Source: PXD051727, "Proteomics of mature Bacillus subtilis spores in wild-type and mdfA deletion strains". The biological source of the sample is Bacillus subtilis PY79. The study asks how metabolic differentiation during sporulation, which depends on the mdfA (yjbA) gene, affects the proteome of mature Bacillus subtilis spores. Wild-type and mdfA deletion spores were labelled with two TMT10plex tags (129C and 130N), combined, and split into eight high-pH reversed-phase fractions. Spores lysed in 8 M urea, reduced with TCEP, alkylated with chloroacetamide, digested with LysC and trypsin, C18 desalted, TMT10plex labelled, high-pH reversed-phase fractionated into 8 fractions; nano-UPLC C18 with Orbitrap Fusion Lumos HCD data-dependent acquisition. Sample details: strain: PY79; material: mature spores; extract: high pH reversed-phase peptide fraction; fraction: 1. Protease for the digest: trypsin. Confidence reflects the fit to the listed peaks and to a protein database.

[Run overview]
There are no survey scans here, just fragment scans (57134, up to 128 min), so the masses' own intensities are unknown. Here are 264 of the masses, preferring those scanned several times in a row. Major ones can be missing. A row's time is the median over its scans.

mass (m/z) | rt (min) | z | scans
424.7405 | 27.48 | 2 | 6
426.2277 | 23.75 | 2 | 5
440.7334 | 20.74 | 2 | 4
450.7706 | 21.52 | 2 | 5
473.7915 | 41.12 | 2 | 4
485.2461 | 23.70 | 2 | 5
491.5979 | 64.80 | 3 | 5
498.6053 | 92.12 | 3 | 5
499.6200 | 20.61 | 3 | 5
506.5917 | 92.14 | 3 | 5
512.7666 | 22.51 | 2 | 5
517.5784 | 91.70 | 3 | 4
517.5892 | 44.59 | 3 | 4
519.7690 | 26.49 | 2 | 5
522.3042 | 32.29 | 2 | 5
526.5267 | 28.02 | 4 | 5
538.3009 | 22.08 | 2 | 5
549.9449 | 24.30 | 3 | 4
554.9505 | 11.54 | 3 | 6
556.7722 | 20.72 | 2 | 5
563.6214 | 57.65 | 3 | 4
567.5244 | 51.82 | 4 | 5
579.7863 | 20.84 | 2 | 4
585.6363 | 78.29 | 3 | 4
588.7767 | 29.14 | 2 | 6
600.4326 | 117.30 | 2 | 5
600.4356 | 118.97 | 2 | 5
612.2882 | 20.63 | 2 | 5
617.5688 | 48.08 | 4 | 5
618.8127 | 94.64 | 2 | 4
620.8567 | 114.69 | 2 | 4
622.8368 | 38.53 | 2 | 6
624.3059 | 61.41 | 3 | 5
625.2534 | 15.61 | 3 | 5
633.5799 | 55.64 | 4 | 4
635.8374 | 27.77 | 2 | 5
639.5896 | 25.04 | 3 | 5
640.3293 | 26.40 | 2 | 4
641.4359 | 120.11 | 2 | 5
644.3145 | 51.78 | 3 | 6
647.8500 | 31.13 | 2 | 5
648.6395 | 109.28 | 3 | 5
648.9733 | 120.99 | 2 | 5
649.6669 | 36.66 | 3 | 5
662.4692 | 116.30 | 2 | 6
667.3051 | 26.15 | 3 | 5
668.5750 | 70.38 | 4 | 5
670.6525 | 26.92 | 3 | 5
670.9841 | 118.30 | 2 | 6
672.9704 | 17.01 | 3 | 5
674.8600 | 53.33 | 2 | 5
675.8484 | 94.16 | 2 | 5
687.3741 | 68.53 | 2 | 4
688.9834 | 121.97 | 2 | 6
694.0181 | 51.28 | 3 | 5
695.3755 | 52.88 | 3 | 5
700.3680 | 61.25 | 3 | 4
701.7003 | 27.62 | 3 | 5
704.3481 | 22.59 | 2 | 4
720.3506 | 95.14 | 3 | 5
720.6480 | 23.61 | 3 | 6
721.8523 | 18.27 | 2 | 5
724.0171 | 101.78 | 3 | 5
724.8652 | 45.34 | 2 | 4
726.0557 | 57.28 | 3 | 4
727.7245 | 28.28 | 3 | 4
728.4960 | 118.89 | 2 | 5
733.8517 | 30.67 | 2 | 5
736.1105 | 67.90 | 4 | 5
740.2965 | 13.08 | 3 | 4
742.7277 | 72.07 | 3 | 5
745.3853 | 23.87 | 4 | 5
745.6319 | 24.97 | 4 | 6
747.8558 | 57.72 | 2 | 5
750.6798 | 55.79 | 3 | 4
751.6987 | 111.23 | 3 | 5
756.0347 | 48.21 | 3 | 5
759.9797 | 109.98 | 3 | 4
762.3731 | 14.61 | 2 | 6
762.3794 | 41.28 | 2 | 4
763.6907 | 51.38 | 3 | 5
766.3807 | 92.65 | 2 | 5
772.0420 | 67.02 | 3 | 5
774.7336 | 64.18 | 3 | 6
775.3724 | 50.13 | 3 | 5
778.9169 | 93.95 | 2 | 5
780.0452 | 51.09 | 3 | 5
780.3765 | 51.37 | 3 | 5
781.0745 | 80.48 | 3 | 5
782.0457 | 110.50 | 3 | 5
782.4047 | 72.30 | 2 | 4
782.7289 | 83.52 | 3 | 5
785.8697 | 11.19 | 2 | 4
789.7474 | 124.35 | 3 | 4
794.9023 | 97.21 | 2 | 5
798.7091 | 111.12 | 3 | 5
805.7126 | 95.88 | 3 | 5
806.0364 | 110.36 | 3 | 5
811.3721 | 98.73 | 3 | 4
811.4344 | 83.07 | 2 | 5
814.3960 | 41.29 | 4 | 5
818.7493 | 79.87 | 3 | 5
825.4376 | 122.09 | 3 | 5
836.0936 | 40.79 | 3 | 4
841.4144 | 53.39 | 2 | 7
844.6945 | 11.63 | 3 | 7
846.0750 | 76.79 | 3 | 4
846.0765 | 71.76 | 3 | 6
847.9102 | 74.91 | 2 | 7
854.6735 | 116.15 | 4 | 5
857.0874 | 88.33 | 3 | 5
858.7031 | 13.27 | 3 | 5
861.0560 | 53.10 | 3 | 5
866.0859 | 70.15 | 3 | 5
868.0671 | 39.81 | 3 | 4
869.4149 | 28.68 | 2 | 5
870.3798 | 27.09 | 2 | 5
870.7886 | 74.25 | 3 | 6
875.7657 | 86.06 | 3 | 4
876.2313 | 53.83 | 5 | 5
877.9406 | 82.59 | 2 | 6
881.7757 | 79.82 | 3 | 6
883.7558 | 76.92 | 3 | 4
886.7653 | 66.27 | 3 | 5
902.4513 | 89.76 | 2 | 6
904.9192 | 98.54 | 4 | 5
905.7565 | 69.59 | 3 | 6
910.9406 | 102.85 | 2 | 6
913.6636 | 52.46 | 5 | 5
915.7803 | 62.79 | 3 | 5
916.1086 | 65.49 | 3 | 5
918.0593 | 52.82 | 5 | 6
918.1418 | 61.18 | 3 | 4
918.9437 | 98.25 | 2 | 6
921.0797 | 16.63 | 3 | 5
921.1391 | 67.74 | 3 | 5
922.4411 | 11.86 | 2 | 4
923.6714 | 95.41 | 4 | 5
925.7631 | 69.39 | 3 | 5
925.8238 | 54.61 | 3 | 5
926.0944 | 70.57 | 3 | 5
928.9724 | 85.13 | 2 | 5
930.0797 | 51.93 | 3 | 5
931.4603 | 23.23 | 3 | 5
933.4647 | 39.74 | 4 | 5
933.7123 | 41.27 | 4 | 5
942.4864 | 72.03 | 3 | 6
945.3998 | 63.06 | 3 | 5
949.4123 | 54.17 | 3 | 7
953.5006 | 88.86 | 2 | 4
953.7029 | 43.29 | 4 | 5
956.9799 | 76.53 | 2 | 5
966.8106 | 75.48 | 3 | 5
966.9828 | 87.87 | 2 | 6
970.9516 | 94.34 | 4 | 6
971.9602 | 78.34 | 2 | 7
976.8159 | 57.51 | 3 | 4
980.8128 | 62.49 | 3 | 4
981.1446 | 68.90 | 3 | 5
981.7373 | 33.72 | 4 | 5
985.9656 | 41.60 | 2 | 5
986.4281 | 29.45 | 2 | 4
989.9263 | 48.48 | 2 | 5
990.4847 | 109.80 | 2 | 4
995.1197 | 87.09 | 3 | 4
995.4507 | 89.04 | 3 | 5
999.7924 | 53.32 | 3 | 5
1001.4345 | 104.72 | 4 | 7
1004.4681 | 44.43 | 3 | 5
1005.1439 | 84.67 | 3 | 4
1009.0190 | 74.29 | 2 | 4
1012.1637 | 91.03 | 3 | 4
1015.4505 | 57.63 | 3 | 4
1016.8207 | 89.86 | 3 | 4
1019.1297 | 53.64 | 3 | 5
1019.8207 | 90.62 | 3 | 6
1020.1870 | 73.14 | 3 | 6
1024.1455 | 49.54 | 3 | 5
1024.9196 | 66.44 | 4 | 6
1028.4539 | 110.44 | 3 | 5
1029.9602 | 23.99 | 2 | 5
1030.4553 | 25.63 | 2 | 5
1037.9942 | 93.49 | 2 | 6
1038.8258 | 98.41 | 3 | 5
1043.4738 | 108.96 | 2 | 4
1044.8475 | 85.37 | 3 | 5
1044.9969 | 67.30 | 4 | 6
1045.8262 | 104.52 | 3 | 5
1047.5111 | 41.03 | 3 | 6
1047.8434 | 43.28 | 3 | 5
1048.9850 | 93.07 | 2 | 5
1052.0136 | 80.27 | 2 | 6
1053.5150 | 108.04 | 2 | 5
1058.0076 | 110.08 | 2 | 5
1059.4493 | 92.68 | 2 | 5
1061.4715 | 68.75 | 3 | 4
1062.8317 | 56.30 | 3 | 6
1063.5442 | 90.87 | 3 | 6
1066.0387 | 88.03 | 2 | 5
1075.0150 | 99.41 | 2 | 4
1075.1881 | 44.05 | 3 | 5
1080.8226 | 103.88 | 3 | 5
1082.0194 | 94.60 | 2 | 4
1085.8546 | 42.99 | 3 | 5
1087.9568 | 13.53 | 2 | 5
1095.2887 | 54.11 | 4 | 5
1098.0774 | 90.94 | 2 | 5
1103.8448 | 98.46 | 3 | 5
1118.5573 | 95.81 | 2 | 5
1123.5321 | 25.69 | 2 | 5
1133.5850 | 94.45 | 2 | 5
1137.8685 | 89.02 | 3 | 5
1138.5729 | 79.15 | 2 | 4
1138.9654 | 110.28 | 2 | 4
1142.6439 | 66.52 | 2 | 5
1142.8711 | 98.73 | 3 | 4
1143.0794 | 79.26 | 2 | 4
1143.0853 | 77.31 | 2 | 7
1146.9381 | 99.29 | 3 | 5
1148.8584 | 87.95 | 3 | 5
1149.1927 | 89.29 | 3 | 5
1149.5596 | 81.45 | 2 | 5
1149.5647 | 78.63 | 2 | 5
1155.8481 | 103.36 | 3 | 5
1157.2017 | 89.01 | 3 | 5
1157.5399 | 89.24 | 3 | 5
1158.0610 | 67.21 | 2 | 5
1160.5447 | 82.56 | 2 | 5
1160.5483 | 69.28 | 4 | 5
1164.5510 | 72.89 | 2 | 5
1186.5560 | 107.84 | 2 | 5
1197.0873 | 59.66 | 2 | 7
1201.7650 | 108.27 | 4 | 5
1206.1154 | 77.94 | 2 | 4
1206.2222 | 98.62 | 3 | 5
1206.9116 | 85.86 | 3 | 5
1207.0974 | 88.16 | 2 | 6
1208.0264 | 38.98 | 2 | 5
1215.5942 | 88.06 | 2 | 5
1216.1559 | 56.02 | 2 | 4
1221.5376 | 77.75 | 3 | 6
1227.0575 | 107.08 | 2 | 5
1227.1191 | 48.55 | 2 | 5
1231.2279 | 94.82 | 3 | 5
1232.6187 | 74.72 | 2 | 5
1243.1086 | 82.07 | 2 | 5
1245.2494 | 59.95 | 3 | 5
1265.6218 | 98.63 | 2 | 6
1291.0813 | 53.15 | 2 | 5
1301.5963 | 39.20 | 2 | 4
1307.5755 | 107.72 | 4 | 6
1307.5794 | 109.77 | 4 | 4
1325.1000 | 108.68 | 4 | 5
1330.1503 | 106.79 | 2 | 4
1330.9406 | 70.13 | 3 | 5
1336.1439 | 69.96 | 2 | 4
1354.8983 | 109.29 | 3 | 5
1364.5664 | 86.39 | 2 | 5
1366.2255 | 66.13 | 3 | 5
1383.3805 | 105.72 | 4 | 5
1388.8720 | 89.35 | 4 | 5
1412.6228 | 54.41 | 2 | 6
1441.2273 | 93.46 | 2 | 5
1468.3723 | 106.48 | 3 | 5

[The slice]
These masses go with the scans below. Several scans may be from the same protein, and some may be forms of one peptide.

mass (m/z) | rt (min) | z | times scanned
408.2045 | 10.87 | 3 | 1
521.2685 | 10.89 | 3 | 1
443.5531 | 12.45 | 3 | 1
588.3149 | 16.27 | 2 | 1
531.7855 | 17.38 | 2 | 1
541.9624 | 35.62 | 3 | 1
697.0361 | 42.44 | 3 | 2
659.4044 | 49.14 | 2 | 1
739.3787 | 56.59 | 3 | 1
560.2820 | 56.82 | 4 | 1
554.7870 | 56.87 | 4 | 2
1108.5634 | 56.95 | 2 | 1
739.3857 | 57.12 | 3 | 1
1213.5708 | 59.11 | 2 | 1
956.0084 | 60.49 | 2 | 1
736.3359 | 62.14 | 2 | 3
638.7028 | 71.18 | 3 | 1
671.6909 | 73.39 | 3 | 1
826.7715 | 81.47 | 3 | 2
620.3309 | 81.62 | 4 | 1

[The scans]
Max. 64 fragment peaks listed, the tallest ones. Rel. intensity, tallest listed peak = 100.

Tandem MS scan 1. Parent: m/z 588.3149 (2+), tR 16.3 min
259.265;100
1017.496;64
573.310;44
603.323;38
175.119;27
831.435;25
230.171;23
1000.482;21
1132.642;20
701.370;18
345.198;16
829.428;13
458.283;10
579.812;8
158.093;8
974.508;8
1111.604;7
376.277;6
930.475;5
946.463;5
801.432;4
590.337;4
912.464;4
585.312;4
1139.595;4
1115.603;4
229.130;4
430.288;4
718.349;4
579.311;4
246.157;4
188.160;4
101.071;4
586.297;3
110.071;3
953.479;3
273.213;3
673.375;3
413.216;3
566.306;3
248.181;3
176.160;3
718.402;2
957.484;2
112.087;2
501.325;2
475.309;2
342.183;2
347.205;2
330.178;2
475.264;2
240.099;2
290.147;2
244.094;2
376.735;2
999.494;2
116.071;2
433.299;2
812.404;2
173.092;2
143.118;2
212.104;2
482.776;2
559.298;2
Fragment annotation: 573.310 b3 | 603.323 y5 | 175.119 y1 | 831.435 y7 | 230.171 tag ion | 701.370 b4 | 345.198 b1 | 829.428 b5 | 458.283 b2 | 158.093 y1-NH3 | 930.475 b6 | 801.432 a5 | 912.464 b6-H2O | 585.312 y5-H2O | 229.130 y2-NH3 | 430.288 a2 | 718.349 y6 | 579.311 precursor-H2O(2+) | 246.157 y2 | 101.071 imm Q | 586.297 y5-NH3 | 673.375 a4 | 112.087 imm R-NH3 | 347.205 y3 | 330.178 y3-NH3 | 475.264 y4 | 244.094 internal-DQ | 812.404 b5-NH3 | 173.092 internal-TA
Matches: {"(+229.16)-DLDQQTAR": "high, 99%"}
Source protein: tRNA (mnm(5)s(2)U34)-methyltransferase (mnmM, O34614)

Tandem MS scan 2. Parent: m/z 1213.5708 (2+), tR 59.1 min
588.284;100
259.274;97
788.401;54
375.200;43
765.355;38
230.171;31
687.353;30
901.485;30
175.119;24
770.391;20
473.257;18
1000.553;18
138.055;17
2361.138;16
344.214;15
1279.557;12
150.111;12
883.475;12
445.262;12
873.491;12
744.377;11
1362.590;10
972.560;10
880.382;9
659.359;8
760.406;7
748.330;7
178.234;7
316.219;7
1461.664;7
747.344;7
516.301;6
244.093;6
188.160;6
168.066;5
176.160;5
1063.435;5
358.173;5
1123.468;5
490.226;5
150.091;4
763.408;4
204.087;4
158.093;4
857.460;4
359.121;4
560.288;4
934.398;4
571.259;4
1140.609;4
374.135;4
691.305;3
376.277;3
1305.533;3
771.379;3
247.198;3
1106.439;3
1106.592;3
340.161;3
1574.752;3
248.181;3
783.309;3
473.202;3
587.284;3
Fragment annotation: 588.284 b3 | 788.401 b5 | 375.200 y3 | 765.355 y6 | 230.171 tag ion | 687.353 b4 | 901.485 b6 | 175.119 y1 | 770.391 b5-H2O | 473.257 b2 | 1000.553 b7 | 344.214 b1 | 1279.557 y11 | 883.475 b6-H2O | 445.262 a2 | 873.491 a6 | 1362.590 y12-CH4SO | 972.560 a7 | 880.382 y7 | 659.359 a4 | 760.406 a5 | 748.330 y6-NH3 | 316.219 a1 | 1461.664 y13-CH4SO | 747.344 y6-H2O | 244.093 internal-NE | 358.173 y3-NH3 | 1123.468 y9 | 490.226 y4 | 158.093 y1-NH3 | 359.121 internal-NED | 560.288 a3 | 571.259 b3-NH3 | 1140.609 b9-CH4SO | 771.379 b5-NH3 | 1106.439 y9-NH3 | 1574.752 y14-CH4SO | 473.202 y4-NH3
Matches: {"(+229.16)-NEDVTIVM(+15.99)GVNEDQFDAER": "high, 99%"}
Source protein: Glyceraldehyde-3-phosphate dehydrogenase 2 (gapB, O34425)

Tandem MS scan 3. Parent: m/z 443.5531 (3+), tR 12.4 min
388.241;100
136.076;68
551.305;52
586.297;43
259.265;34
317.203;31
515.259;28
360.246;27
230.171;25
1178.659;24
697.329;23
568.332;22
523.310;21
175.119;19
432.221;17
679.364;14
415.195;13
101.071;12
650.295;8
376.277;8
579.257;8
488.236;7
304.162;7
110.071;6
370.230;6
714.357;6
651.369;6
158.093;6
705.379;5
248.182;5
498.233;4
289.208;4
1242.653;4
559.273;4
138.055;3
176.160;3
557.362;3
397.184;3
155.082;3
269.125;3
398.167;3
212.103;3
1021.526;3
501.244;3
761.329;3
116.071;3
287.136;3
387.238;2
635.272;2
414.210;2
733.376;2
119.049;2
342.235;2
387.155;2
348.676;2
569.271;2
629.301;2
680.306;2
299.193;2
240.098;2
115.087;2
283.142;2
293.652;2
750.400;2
Fragment annotation: 388.241 b2 | 136.076 imm Y | 551.305 b3 | 586.297 y5-CH4SO | 317.203 b1 | 515.259 y4-CH4SO | 360.246 a2 | 230.171 tag ion | 523.310 a3 | 175.119 y1 | 432.221 y3 | 679.364 b4 | 415.195 y3-NH3 | 101.071 imm Q | 650.295 y5 | 579.257 y4 | 304.162 y2 | 370.230 b2-H2O | 714.357 y6-CH4SO | 651.369 a4 | 158.093 y1-NH3 | 289.208 a1 | 761.329 y6-NH3 | 287.136 y2-NH3 | 414.210 y3-H2O | 733.376 b5-NH3 | 750.400 b5
Matches: {"(+229.16)-SAYQAM(+15.99)QER": "high, 99%"}
Source protein: ATP synthase gamma chain (atpG, P37810)

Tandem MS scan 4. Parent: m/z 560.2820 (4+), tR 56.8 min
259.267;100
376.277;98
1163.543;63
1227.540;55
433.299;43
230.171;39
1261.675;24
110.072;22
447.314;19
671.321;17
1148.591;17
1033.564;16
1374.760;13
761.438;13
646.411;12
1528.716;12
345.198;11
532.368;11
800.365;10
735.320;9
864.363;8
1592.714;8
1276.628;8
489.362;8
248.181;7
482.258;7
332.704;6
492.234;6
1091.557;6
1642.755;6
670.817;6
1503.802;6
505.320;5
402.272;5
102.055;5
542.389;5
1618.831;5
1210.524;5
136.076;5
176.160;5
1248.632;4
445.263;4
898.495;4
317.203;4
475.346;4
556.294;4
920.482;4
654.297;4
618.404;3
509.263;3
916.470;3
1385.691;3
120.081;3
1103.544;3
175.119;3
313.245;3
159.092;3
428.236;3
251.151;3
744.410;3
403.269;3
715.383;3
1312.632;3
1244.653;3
Fragment annotation: 376.277 y1 | 1163.543 b8-CH4SO | 1227.540 b8 | 433.299 y2 | 230.171 tag ion | 1261.675 y9 | 110.072 imm H | 671.321 b4-CH4SO | 1148.591 y8 | 1374.760 y10 | 761.438 y5 | 646.411 y4 | 1528.716 b11-CH4SO | 345.198 b1 | 532.368 y3 | 800.365 b5-CH4SO | 735.320 b4 | 864.363 b5 | 1592.714 b11 | 1276.628 b9-CH4SO | 492.234 b2 | 1642.755 b12-CH4SO | 1503.802 y11 | 102.055 imm E | 1618.831 y12 | 1210.524 b8-NH3 | 898.495 y6 | 317.203 a1 | 556.294 b3-CH4SO | 428.236 b2-CH4SO | 251.151 internal-LH | 744.410 y5-NH3 | 1244.653 y9-NH3
Matches: {"(+229.16)-DM(+15.99)QDELLDLHDNVGK(+229.16) plus a sodium ion in place of a proton (+21.982 Da), site not determined": "fairly high, 90%"}
Source protein: Glycine betaine transport ATP-binding protein OpuAA (opuAA, P46920)

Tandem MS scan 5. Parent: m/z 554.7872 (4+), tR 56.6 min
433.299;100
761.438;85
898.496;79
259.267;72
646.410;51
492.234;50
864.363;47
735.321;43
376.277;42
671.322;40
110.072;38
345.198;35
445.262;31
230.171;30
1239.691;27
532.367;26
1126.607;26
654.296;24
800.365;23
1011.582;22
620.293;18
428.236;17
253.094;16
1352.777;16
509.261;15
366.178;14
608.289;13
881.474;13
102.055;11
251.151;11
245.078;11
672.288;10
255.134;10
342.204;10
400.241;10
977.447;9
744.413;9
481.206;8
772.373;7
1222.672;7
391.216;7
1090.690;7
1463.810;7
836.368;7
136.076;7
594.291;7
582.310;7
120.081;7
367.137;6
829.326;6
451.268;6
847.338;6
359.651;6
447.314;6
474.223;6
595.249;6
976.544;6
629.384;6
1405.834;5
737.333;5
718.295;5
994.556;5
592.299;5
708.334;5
Compared with scan 4, this peptide measures about 21.98 Da lighter. Shared peaks include scan 4's b4, b5, y1, y2, y3, y4, y5 and y6. Moved by the same mass: scan 4's y8 to 1126.607, y9 to 1239.691, y10 to 1352.777.
Fragment annotation: 433.299 y2 | 761.438 y5 | 898.496 y6 | 646.410 y4 | 492.234 b2 | 864.363 b5 | 735.321 b4 | 376.277 y1 | 671.322 b4-CH4SO | 110.072 imm H | 345.198 b1 | 230.171 tag ion | 1239.691 y9 | 532.367 y3 | 1126.607 y8 | 800.365 b5-CH4SO | 1011.582 y7 | 620.293 b3 | 428.236 b2-CH4SO | 253.094 internal-HD | 1352.777 y10 | 366.178 internal-DLH | 881.474 y6-NH3 | 102.055 imm E | 251.151 internal-LH | 245.078 internal-DE | 342.204 internal-LLD | 977.447 b6 | 744.413 y5-NH3 | 481.206 internal-DLHD | 1222.672 y9-NH3 | 1463.810 y11-H2O | 836.368 a5 | 367.137 internal-HDN | 847.338 b5-NH3 | 474.223 b2-H2O | 629.384 y4-NH3 | 718.295 b4-NH3 | 994.556 y7-NH3 | 592.299 a3
Matches: {"(+229.16)-DM(+15.99)QDELLDLHDNVGK(+229.16)": "high, 99%"}
Source protein: Glycine betaine transport ATP-binding protein OpuAA (opuAA, P46920)

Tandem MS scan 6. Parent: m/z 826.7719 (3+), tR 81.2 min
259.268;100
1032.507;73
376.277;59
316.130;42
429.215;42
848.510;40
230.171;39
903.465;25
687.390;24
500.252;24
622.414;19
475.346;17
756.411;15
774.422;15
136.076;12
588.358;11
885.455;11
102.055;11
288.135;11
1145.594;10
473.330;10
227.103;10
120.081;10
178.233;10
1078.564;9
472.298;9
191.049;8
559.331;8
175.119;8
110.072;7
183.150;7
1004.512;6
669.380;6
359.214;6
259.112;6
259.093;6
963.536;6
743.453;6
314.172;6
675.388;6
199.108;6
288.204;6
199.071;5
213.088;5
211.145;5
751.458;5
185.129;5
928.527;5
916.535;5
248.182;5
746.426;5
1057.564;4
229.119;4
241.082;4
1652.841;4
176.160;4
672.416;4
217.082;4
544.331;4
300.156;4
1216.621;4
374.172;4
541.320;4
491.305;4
Fragment annotation: 1032.507 b7 | 376.277 y1 | 848.510 y5 | 230.171 tag ion | 903.465 b6 | 687.390 b4 | 622.414 y3 | 475.346 y2 | 756.411 b5-H2O | 774.422 b5 | 885.455 b6-H2O | 102.055 imm E | 1145.594 b8 | 227.103 internal-PE | 120.081 imm F | 1078.564 y7 | 472.298 b2 | 559.331 b3 | 1004.512 a7 | 669.380 b4-H2O | 359.214 b1 | 259.093 internal-EE | 963.536 y6 | 314.172 internal-ELA | 199.108 internal-PE-CO | 199.071 internal-SE-H2O | 213.088 internal-DP | 751.458 y4 | 185.129 internal-LA | 746.426 a5 | 229.119 internal-LD | 241.082 internal-EE-H2O | 217.082 internal-SE | 300.156 internal-ALD | 1216.621 b9 | 374.172 internal-PEF | 541.320 b3-H2O
Matches: {"(+229.16)-ELSQSEELAALDDPEFVK(+229.16)": "high, 99%"}
Source protein: Uncharacterized protein YpzA (ypzA, O32007)

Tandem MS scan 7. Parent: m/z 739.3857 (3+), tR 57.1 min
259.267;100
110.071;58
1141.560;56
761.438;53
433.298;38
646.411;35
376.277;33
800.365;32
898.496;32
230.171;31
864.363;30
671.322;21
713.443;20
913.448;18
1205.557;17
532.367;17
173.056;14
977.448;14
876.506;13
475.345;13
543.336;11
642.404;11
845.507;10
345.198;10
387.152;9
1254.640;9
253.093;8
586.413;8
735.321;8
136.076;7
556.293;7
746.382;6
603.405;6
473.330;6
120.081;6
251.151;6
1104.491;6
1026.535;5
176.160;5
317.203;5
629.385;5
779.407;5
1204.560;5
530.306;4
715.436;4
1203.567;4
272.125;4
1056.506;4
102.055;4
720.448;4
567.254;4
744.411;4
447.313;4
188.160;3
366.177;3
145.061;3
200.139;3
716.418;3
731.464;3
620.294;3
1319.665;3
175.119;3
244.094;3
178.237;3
Same neutral mass as scan 5, in a different charge state. Shared peaks include scan 5's b5, b6, y1, y2, y3, y4, y5 and y6.
Fragment annotation: 110.071 imm H | 1141.560 b8-CH4SO | 761.438 y5 | 433.298 y2 | 646.411 y4 | 376.277 y1 | 800.365 b5-CH4SO | 898.496 y6 | 230.171 tag ion | 864.363 b5 | 671.322 b4-CH4SO | 913.448 b6-CH4SO | 1205.557 b8 | 532.367 y3 | 977.448 b6 | 345.198 b1 | 1254.640 b9-CH4SO | 253.093 internal-HD | 735.321 b4 | 556.293 b3-CH4SO | 251.151 internal-LH | 1026.535 b7-CH4SO | 317.203 a1 | 629.385 y4-NH3 | 102.055 imm E | 744.411 y5-NH3 | 366.177 internal-DLH | 620.294 b3 | 244.094 internal-QD
Matches: {"(+229.16)-DM(+15.99)QDELLDLHDNVGK(+229.16)": "fairly high, 90%"}
Source protein: Glycine betaine transport ATP-binding protein OpuAA (opuAA, P46920)

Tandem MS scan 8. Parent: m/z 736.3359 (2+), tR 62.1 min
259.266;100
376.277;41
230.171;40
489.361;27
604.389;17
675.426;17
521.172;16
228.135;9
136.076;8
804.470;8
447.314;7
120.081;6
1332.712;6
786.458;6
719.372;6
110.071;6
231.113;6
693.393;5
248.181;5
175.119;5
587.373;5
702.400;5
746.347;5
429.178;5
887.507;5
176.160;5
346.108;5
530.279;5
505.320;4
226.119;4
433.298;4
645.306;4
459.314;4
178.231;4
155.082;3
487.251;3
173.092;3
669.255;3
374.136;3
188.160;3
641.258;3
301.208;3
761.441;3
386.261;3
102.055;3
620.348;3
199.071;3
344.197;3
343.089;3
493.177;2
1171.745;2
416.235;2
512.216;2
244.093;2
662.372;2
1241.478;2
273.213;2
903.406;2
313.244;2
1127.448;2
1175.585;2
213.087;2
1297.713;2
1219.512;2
Fragment annotation: nothing assigned
Matches: unknown

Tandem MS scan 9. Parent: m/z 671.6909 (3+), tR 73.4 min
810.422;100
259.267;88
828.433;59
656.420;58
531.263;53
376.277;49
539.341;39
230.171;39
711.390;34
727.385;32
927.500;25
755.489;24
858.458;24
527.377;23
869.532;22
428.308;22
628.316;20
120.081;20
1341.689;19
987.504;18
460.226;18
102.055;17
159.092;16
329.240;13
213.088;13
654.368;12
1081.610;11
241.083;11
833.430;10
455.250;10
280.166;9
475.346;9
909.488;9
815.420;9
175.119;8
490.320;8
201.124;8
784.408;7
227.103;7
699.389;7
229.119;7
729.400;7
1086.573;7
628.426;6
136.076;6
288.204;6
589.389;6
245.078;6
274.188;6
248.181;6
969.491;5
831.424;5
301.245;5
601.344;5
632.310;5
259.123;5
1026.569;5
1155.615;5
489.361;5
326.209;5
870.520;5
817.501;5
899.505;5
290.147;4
Fragment annotation: 810.422 b6-H2O | 828.433 b6 | 531.263 b3 | 376.277 y1 | 539.341 y2 | 230.171 tag ion | 711.390 y4 | 727.385 b5 | 927.500 b7 | 858.458 y5 | 628.316 b4 | 120.081 imm F | 1341.689 b11-H2O | 987.504 y6 | 460.226 b2 | 102.055 imm E | 654.368 y3 | 909.488 b7-H2O | 201.124 internal-VT | 699.389 a5 | 229.119 internal-VE | 1086.573 y7 | 136.076 imm Y | 969.491 y6-H2O | 1026.569 b8 | 1155.615 b9 | 899.505 a7
Matches: {"(+229.16)-DDAPVTVVEFGDYK(+229.16)": "high, 99%"}
Source protein: Disulfide bond formation protein D (bdbD, O32218)

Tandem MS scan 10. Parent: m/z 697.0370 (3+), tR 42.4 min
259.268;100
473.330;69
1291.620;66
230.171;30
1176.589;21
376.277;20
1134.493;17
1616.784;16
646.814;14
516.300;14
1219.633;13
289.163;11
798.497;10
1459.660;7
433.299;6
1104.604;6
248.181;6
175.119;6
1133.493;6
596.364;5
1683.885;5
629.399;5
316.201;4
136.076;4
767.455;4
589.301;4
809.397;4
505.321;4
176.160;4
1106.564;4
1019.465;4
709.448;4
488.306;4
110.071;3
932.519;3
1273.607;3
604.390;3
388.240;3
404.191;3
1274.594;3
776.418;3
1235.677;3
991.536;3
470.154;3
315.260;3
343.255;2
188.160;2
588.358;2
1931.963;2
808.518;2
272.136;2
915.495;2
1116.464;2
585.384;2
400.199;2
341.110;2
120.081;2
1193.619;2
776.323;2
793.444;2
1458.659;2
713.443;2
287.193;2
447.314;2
Fragment annotation: 473.330 y2 | 1291.620 b9 | 230.171 tag ion | 1176.589 b8 | 376.277 y1 | 1616.784 b12 | 516.300 b3 | 798.497 y5 | 136.076 imm Y | 488.306 a3 | 932.519 b6 | 1273.607 b9-H2O | 388.240 b2 | 1274.594 b9-NH3 | 776.418 b5 | 588.358 y3 | 915.495 b6-NH3 | 776.323 internal-PYREDD | 287.193 b1
Matches: {"(+229.16)-GTQPYREDDPLDPK(+229.16)": "high, 99%"}
Source protein: Spore coat polysaccharide biosynthesis protein SpsK (spsK, P39631)

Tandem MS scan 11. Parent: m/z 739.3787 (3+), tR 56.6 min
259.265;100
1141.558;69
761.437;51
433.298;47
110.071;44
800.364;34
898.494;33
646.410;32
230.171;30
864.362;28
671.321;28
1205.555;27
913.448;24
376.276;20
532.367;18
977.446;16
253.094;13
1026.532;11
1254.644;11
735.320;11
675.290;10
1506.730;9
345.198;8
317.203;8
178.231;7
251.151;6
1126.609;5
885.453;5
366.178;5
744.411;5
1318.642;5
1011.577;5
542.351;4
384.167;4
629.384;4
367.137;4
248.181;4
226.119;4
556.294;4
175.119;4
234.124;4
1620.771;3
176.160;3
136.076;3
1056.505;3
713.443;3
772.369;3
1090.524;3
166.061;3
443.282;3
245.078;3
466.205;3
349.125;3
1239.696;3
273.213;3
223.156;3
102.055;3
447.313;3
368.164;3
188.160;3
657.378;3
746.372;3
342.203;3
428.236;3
Same neutral mass as scan 5, at another charge and at about the same time. Shared peaks include that scan's y2, y3, y4, y5, y6, y7, y8 and y9.
Fragment annotation: 1141.558 b8-CH4SO | 761.437 y5 | 433.298 y2 | 110.071 imm H | 800.364 b5-CH4SO | 898.494 y6 | 646.410 y4 | 230.171 tag ion | 864.362 b5 | 671.321 b4-CH4SO | 1205.555 b8 | 913.448 b6-CH4SO | 376.276 y1 | 532.367 y3 | 977.446 b6 | 253.094 internal-HD | 1026.532 b7-CH4SO | 1254.644 b9-CH4SO | 735.320 b4 | 1506.730 b11-CH4SO | 345.198 b1 | 317.203 a1 | 251.151 internal-LH | 1126.609 y8 | 366.178 internal-DLH | 744.411 y5-NH3 | 1318.642 b9 | 1011.577 y7 | 629.384 y4-NH3 | 367.137 internal-HDN | 556.294 b3-CH4SO | 1620.771 b12-CH4SO | 1090.524 b7 | 245.078 internal-DE | 466.205 internal-HDNV | 1239.696 y9 | 223.156 internal-LH-CO | 102.055 imm E | 342.203 internal-LLD | 428.236 b2-CH4SO
Matches: {"(+229.16)-DM(+15.99)QDELLDLHDNVGK(+229.16)": "high, 99%"}
Source protein: Glycine betaine transport ATP-binding protein OpuAA (opuAA, P46920)

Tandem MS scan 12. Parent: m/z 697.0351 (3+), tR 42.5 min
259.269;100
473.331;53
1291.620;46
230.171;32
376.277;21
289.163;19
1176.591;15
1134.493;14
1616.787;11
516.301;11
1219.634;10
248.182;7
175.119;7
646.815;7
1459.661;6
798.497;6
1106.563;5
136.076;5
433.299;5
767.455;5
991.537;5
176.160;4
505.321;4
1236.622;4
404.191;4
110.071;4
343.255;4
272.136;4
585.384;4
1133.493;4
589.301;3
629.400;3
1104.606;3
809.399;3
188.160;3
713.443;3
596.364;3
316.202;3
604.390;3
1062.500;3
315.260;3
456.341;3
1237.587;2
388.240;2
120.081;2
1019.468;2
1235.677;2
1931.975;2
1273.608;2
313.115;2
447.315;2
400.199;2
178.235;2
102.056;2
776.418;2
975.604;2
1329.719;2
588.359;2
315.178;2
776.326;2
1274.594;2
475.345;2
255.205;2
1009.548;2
Same precursor as scan 10 and at about the same time. Recurring here: that scan's b5, b8, b9, b12, y1, y2, y3 and y5.
Fragment annotation: 473.331 y2 | 1291.620 b9 | 230.171 tag ion | 376.277 y1 | 1176.591 b8 | 1616.787 b12 | 516.301 b3 | 798.497 y5 | 136.076 imm Y | 388.240 b2 | 1273.608 b9-H2O | 102.056 imm E | 776.418 b5 | 588.359 y3 | 776.326 internal-PYREDD | 1274.594 b9-NH3
Matches: {"(+229.16)-GTQPYREDDPLDPK(+229.16)": "high, 99%"}
Source protein: Spore coat polysaccharide biosynthesis protein SpsK (spsK, P39631)

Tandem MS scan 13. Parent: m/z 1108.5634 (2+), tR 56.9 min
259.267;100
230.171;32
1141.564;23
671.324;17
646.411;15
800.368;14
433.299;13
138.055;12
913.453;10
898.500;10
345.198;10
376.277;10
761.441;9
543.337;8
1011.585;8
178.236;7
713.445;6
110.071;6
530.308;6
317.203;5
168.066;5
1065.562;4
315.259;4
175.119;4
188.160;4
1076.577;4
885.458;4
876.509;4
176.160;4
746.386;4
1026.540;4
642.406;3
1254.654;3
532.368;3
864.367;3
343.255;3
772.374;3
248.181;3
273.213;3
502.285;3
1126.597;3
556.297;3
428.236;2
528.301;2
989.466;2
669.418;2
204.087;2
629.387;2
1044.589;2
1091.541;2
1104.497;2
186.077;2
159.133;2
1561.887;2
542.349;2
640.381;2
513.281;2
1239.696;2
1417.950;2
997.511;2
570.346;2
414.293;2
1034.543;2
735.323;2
The same neutral mass as scan 11, at another charge and at about the same time. Shared peaks include that scan's y1, y2, y3, y4, y5, y6, y7 and y9.
Fragment annotation: 230.171 tag ion | 1141.564 b8-CH4SO | 671.324 b4-CH4SO | 646.411 y4 | 800.368 b5-CH4SO | 433.299 y2 | 913.453 b6-CH4SO | 898.500 y6 | 345.198 b1 | 376.277 y1 | 761.441 y5 | 1011.585 y7 | 110.071 imm H | 317.203 a1 | 1076.577 precursor-CH4SO(2+) | 1026.540 b7-CH4SO | 1254.654 b9-CH4SO | 532.368 y3 | 864.367 b5 | 556.297 b3-CH4SO | 428.236 b2-CH4SO | 629.387 y4-NH3 | 1239.696 y9 | 735.323 b4
Matches: {"(+229.16)-DM(+15.99)QDELLDLHDNVGK(+229.16)": "high, 99%"}
Source protein: Glycine betaine transport ATP-binding protein OpuAA (opuAA, P46920)

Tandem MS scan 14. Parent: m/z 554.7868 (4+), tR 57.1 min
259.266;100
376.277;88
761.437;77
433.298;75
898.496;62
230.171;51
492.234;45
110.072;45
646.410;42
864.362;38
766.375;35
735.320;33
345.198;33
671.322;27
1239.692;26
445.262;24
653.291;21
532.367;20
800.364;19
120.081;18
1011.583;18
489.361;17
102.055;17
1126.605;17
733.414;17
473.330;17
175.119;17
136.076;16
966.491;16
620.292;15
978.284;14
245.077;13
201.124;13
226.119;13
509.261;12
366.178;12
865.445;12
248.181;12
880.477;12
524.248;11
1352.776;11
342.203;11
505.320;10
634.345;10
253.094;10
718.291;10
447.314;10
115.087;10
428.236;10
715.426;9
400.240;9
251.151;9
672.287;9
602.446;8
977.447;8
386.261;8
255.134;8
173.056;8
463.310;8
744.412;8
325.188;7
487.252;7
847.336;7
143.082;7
Same precursor as scan 5. Shared peaks include that scan's y3, y4, y5, y6, y7, y8, y9 and y10.
Fragment annotation: 376.277 y1 | 761.437 y5 | 433.298 y2 | 898.496 y6 | 230.171 tag ion | 492.234 b2 | 110.072 imm H | 646.410 y4 | 864.362 b5 | 735.320 b4 | 345.198 b1 | 671.322 b4-CH4SO | 1239.692 y9 | 532.367 y3 | 800.364 b5-CH4SO | 1011.583 y7 | 102.055 imm E | 1126.605 y8 | 620.292 b3 | 245.077 internal-DE | 366.178 internal-DLH | 1352.776 y10 | 342.203 internal-LLD | 253.094 internal-HD | 718.291 b4-NH3 | 428.236 b2-CH4SO | 251.151 internal-LH | 977.447 b6 | 744.412 y5-NH3 | 847.336 b5-NH3
Matches: {"(+229.16)-DM(+15.99)QDELLDLHDNVGK(+229.16)": "high, 99%"}
Source protein: Glycine betaine transport ATP-binding protein OpuAA (opuAA, P46920)

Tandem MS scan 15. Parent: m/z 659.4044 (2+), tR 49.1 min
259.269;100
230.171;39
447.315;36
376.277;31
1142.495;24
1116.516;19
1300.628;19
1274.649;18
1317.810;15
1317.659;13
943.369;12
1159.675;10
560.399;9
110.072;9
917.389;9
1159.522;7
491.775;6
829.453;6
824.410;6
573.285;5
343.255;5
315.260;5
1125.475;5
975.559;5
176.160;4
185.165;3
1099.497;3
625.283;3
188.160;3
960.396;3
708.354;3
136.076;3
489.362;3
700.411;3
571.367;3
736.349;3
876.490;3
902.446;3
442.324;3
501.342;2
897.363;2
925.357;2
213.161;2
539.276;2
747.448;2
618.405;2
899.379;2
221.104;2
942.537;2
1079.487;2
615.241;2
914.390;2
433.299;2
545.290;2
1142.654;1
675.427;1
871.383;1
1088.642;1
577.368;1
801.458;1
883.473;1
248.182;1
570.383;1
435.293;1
Fragment annotation: 230.171 tag ion | 376.277 y1 | 1317.810 precursor | 829.453 b5 | 343.255 b1 | 315.260 a1 | 975.559 y6 | 489.362 y2 | 700.411 b4 | 571.367 b3 | 876.490 y5 | 442.324 b2 | 747.448 y4 | 618.405 y3 | 942.537 b6 | 801.458 a5
Matches: {"(+229.16)-IVEEEIK(+229.16)": "low, 45%", "(+229.16)-IVEEELK(+229.16)": "low, 45%"}
These differ only by I and L, which have the same mass.
Source protein: Inositol 2-dehydrogenase/D-chiro-inositol 3-dehydrogenase (iolG, P26935)

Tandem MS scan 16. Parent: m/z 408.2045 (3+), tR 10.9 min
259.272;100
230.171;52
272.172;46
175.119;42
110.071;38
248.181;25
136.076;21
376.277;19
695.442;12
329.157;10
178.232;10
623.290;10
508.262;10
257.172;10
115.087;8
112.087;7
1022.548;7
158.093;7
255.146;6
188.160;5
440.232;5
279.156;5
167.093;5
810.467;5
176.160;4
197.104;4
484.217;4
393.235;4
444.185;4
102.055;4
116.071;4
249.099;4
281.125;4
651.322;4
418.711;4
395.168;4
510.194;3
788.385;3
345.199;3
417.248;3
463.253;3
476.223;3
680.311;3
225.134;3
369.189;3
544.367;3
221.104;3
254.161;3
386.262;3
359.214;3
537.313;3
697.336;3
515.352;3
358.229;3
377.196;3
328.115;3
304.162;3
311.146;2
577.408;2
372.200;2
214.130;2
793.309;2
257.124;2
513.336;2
Fragment annotation: 230.171 tag ion | 272.172 y2 | 175.119 y1 | 136.076 imm Y | 329.157 internal-DGR | 623.290 b3 | 508.262 b2 | 112.087 imm R-NH3 | 158.093 y1-NH3 | 255.146 y2-NH3 | 393.235 b1 | 444.185 internal-DDGR | 418.711 b5(2+) | 476.223 b6(2+) | 680.311 b4 | 369.189 y3-H2O | 254.161 y2-H2O | 697.336 y6-H2O
Matches: {"(+229.16)-YDDGRDPR": "high, 99%"}
Source protein: Putative pyruvate, phosphate dikinase regulatory protein (yqfL, P54470)

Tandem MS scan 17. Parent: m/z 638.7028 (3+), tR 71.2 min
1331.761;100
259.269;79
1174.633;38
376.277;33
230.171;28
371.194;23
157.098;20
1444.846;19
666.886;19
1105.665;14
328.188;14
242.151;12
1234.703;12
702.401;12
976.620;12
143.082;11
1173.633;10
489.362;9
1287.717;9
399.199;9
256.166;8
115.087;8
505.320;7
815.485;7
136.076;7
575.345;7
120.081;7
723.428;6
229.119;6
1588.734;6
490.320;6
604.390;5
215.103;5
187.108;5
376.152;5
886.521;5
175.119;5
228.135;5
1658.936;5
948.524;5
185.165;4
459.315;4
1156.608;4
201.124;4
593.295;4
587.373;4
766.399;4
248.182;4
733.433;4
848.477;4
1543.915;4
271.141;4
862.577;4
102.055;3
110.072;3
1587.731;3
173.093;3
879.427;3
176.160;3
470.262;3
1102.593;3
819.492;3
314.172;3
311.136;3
Fragment annotation: 376.277 y1 | 230.171 tag ion | 371.194 b3 | 1444.846 y12 | 242.151 b2 | 815.485 y6-NH3 | 1543.915 y13 | 102.055 imm E | 470.262 b4
Matches: {"IQEVVSNVGRVSGNVK(+229.16)": "medium, 75%"}
Source protein: ATP synthase gamma chain (atpG, P37810), if the peptide is right

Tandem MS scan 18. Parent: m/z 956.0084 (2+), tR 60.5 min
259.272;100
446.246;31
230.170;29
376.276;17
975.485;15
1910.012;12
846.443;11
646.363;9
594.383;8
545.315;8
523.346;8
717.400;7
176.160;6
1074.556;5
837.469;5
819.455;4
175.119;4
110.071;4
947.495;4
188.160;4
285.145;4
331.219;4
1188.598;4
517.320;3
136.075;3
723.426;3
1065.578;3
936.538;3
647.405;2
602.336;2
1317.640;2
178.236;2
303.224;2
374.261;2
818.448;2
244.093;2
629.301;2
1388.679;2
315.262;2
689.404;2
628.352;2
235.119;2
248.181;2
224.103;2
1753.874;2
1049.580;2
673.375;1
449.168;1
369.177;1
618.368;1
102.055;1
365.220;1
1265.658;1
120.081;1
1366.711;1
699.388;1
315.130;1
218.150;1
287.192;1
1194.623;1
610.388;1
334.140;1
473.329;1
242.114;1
Fragment annotation: 446.246 b2 | 230.170 tag ion | 376.276 y1 | 975.485 b7 | 846.443 b6 | 646.363 b4 | 594.383 y3 | 545.315 b3 | 523.346 y2 | 717.400 b5 | 1074.556 b8 | 837.469 y5 | 819.455 y5-H2O | 947.495 precursor-NH3(2+) | 331.219 b1 | 1188.598 b9 | 517.320 a3 | 723.426 y4 | 1065.578 y7 | 936.538 y6 | 1317.640 b10 | 303.224 a1 | 818.448 a6 | 244.093 internal-NE | 1388.679 b11 | 689.404 a5 | 628.352 b4-H2O | 618.368 a4 | 102.055 imm E | 1265.658 y9 | 120.081 imm F | 1366.711 y10 | 699.388 b5-H2O | 315.130 internal-NEA | 1194.623 y8
Matches: {"(+229.16)-TDVTAEEVNEAFK(+229.16)": "high, 99%"}
Source protein: Glyceraldehyde-3-phosphate dehydrogenase 2 (gapB, O34425)

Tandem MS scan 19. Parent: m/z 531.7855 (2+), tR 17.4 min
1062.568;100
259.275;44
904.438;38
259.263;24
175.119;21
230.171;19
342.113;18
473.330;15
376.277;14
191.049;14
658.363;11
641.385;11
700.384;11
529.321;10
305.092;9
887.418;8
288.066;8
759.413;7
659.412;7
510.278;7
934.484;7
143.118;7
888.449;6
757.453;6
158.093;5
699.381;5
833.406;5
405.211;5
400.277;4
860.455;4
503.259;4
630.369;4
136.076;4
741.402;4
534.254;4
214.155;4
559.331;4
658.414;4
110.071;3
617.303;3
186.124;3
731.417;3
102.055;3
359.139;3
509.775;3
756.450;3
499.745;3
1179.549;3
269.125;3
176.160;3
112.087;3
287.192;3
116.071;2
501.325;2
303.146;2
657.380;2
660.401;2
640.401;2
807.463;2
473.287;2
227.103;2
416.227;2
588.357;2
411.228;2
Fragment annotation: 1062.568 precursor | 175.119 y1 | 230.171 tag ion | 658.363 b4 | 529.321 b3 | 759.413 b5 | 888.449 b6 | 158.093 y1-NH3 | 405.211 y3 | 400.277 b2 | 860.455 a6 | 630.369 a4 | 741.402 b5-H2O | 534.254 y4 | 731.417 a5 | 102.055 imm E | 112.087 imm R-NH3 | 287.192 b1 | 501.325 a3
Matches: {"(+229.16)-GLEETER": "high, 99%"}
Source protein: Probable 3-hydroxyacyl-CoA dehydrogenase (fadN, O32178)

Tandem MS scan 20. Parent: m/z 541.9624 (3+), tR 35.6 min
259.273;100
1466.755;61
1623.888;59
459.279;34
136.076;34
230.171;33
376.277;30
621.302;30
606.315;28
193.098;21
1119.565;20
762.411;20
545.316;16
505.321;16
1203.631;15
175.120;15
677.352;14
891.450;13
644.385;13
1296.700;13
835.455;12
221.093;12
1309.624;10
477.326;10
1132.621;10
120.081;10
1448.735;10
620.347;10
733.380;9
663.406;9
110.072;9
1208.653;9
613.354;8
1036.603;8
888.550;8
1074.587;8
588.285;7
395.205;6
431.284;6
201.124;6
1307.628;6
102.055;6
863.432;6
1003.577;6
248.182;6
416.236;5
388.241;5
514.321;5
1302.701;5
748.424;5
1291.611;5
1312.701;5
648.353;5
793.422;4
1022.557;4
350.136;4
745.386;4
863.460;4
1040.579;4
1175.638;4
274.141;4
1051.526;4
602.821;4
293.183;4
Fragment annotation: 1623.888 precursor | 230.171 tag ion | 1203.631 b7 | 175.120 y1 | 120.081 imm F | 1208.653 y8 | 1036.603 y6 | 1074.587 b6 | 588.285 b4 | 102.055 imm E | 416.236 b2 | 388.241 a2 | 1302.701 b8 | 1175.638 a7
Matches: {"(+229.16)-ADGDEK(+229.16)EVFR": "fairly high, 85%"}
Source protein: Probable 3-hydroxyacyl-CoA dehydrogenase (fadN, O32178)

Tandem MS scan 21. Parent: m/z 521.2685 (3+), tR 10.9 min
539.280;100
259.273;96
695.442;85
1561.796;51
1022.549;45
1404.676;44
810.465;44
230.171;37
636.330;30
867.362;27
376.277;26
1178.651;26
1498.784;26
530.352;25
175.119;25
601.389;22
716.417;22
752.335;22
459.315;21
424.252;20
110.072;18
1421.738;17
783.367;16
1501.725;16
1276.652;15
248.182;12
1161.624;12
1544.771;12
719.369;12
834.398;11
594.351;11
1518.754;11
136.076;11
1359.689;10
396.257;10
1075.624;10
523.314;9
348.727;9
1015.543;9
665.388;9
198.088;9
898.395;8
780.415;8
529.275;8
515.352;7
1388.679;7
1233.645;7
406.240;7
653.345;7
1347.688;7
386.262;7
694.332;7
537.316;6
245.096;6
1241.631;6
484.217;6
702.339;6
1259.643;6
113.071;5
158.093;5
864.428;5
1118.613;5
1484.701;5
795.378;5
Fragment annotation: 539.280 b3 | 1561.796 precursor | 230.171 tag ion | 636.330 b4 | 376.277 y1 | 530.352 y3-CH4SO | 601.389 y4-CH4SO | 459.315 y2-CH4SO | 424.252 b2 | 110.072 imm H | 783.367 b5 | 719.369 b5-CH4SO | 594.351 y3 | 396.257 a2 | 523.314 y2 | 665.388 y4 | 406.240 b2-H2O
Matches: {"(+229.16)-GHDPM(+15.99)NAAM(+15.99)K(+229.16)": "high, 99%"}
Source protein: Probable 3-hydroxyacyl-CoA dehydrogenase (fadN, O32178)

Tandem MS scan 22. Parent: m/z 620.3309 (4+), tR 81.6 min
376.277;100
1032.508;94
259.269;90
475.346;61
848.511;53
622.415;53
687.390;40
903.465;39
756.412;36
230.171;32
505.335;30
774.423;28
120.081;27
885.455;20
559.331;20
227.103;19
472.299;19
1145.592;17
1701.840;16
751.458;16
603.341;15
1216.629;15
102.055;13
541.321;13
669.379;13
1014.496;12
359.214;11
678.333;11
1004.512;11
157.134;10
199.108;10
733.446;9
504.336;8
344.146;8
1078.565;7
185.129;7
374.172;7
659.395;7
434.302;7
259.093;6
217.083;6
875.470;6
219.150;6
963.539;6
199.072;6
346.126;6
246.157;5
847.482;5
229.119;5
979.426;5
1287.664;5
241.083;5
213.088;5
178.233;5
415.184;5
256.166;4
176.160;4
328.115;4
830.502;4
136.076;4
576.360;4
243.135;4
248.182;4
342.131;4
Same neutral mass as scan 6, in a different charge state and at about the same time. Recurring here: that scan's b9, y1, y2, y3, y4, y5, y6 and y7.
Fragment annotation: 376.277 y1 | 1032.508 b7 | 475.346 y2 | 848.511 y5 | 622.415 y3 | 687.390 b4 | 903.465 b6 | 756.412 b5-H2O | 230.171 tag ion | 774.423 b5 | 120.081 imm F | 885.455 b6-H2O | 559.331 b3 | 227.103 internal-PE | 472.299 b2 | 1145.592 b8 | 751.458 y4 | 1216.629 b9 | 102.055 imm E | 541.321 b3-H2O | 669.379 b4-H2O | 1014.496 b7-H2O | 359.214 b1 | 1004.512 a7 | 157.134 internal-LA-CO | 199.108 internal-PE-CO | 733.446 y4-H2O | 344.146 internal-LDD | 1078.565 y7 | 185.129 internal-LA | 374.172 internal-PEF | 659.395 a4 | 259.093 internal-EE | 217.083 internal-SE | 875.470 a6 | 963.539 y6 | 199.072 internal-SE-H2O | 346.126 internal-SEE | 229.119 internal-LD | 1287.664 b10 | 241.083 internal-EE-H2O | 213.088 internal-DP | 415.184 internal-ALDD | 256.166 internal-LAA | 328.115 internal-DDP | 830.502 y5-H2O | 243.135 internal-EL | 342.131 internal-DPE
Matches: {"(+229.16)-ELSQSEELAALDDPEFVK(+229.16)": "high, 99%"}
Source protein: Uncharacterized protein YpzA (ypzA, O32007)

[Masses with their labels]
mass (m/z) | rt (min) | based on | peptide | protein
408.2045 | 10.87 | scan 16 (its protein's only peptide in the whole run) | (+229.16)-YDDGRDPR | yqfL (rests on one peptide)
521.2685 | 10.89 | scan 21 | (+229.16)-GHDPM(+15.99)NAAM(+15.99)K(+229.16) | fadN
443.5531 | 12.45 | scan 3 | (+229.16)-SAYQAM(+15.99)QER | atpG
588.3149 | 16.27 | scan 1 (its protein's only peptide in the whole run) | (+229.16)-DLDQQTAR | mnmM (rests on one peptide)
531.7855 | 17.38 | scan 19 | (+229.16)-GLEETER | fadN
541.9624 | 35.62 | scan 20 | (+229.16)-ADGDEK(+229.16)EVFR | fadN
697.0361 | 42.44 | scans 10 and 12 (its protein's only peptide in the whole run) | (+229.16)-GTQPYREDDPLDPK(+229.16) | spsK (rests on one peptide)
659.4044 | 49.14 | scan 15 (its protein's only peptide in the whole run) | (+229.16)-IVEEEIK(+229.16) (I or L uncertain) | iolG (rests on one peptide)
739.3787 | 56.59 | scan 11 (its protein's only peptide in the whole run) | (+229.16)-DM(+15.99)QDELLDLHDNVGK(+229.16) | opuAA (rests on one peptide)
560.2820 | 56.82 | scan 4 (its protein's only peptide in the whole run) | (+229.16)-DM(+15.99)QDELLDLHDNVGK(+229.16) with a sodium ion in place of a proton (+21.982 Da) (unlocalised) | opuAA (rests on one peptide)
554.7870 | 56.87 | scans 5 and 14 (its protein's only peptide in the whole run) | (+229.16)-DM(+15.99)QDELLDLHDNVGK(+229.16) | opuAA (rests on one peptide)
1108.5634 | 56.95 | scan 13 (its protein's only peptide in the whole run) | (+229.16)-DM(+15.99)QDELLDLHDNVGK(+229.16) | opuAA (rests on one peptide)
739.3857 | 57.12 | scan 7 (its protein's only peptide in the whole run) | (+229.16)-DM(+15.99)QDELLDLHDNVGK(+229.16) | opuAA (rests on one peptide)
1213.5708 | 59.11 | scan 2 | (+229.16)-NEDVTIVM(+15.99)GVNEDQFDAER | gapB
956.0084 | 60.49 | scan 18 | (+229.16)-TDVTAEEVNEAFK(+229.16) | gapB
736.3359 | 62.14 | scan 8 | unknown | -
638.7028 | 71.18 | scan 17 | IQEVVSNVGRVSGNVK(+229.16) (uncertain) | atpG, if the peptide is right
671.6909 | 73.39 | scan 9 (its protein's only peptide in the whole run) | (+229.16)-DDAPVTVVEFGDYK(+229.16) | bdbD (rests on one peptide)
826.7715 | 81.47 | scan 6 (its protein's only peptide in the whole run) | (+229.16)-ELSQSEELAALDDPEFVK(+229.16) | ypzA (rests on one peptide)
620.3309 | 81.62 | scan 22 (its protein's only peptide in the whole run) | (+229.16)-ELSQSEELAALDDPEFVK(+229.16) | ypzA (rests on one peptide)

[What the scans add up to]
- Scans 2 and 18: 2 peptides of Glyceraldehyde-3-phosphate dehydrogenase 2 (gapB, O34425). These scans cover residues 125-143 and 250-262 of its 340 residues.
- Scans 19, 20 and 21: 3 peptides of Probable 3-hydroxyacyl-CoA dehydrogenase (fadN, O32178). These scans cover residues 273-282, 513-519 and 632-641 of its 789 residues.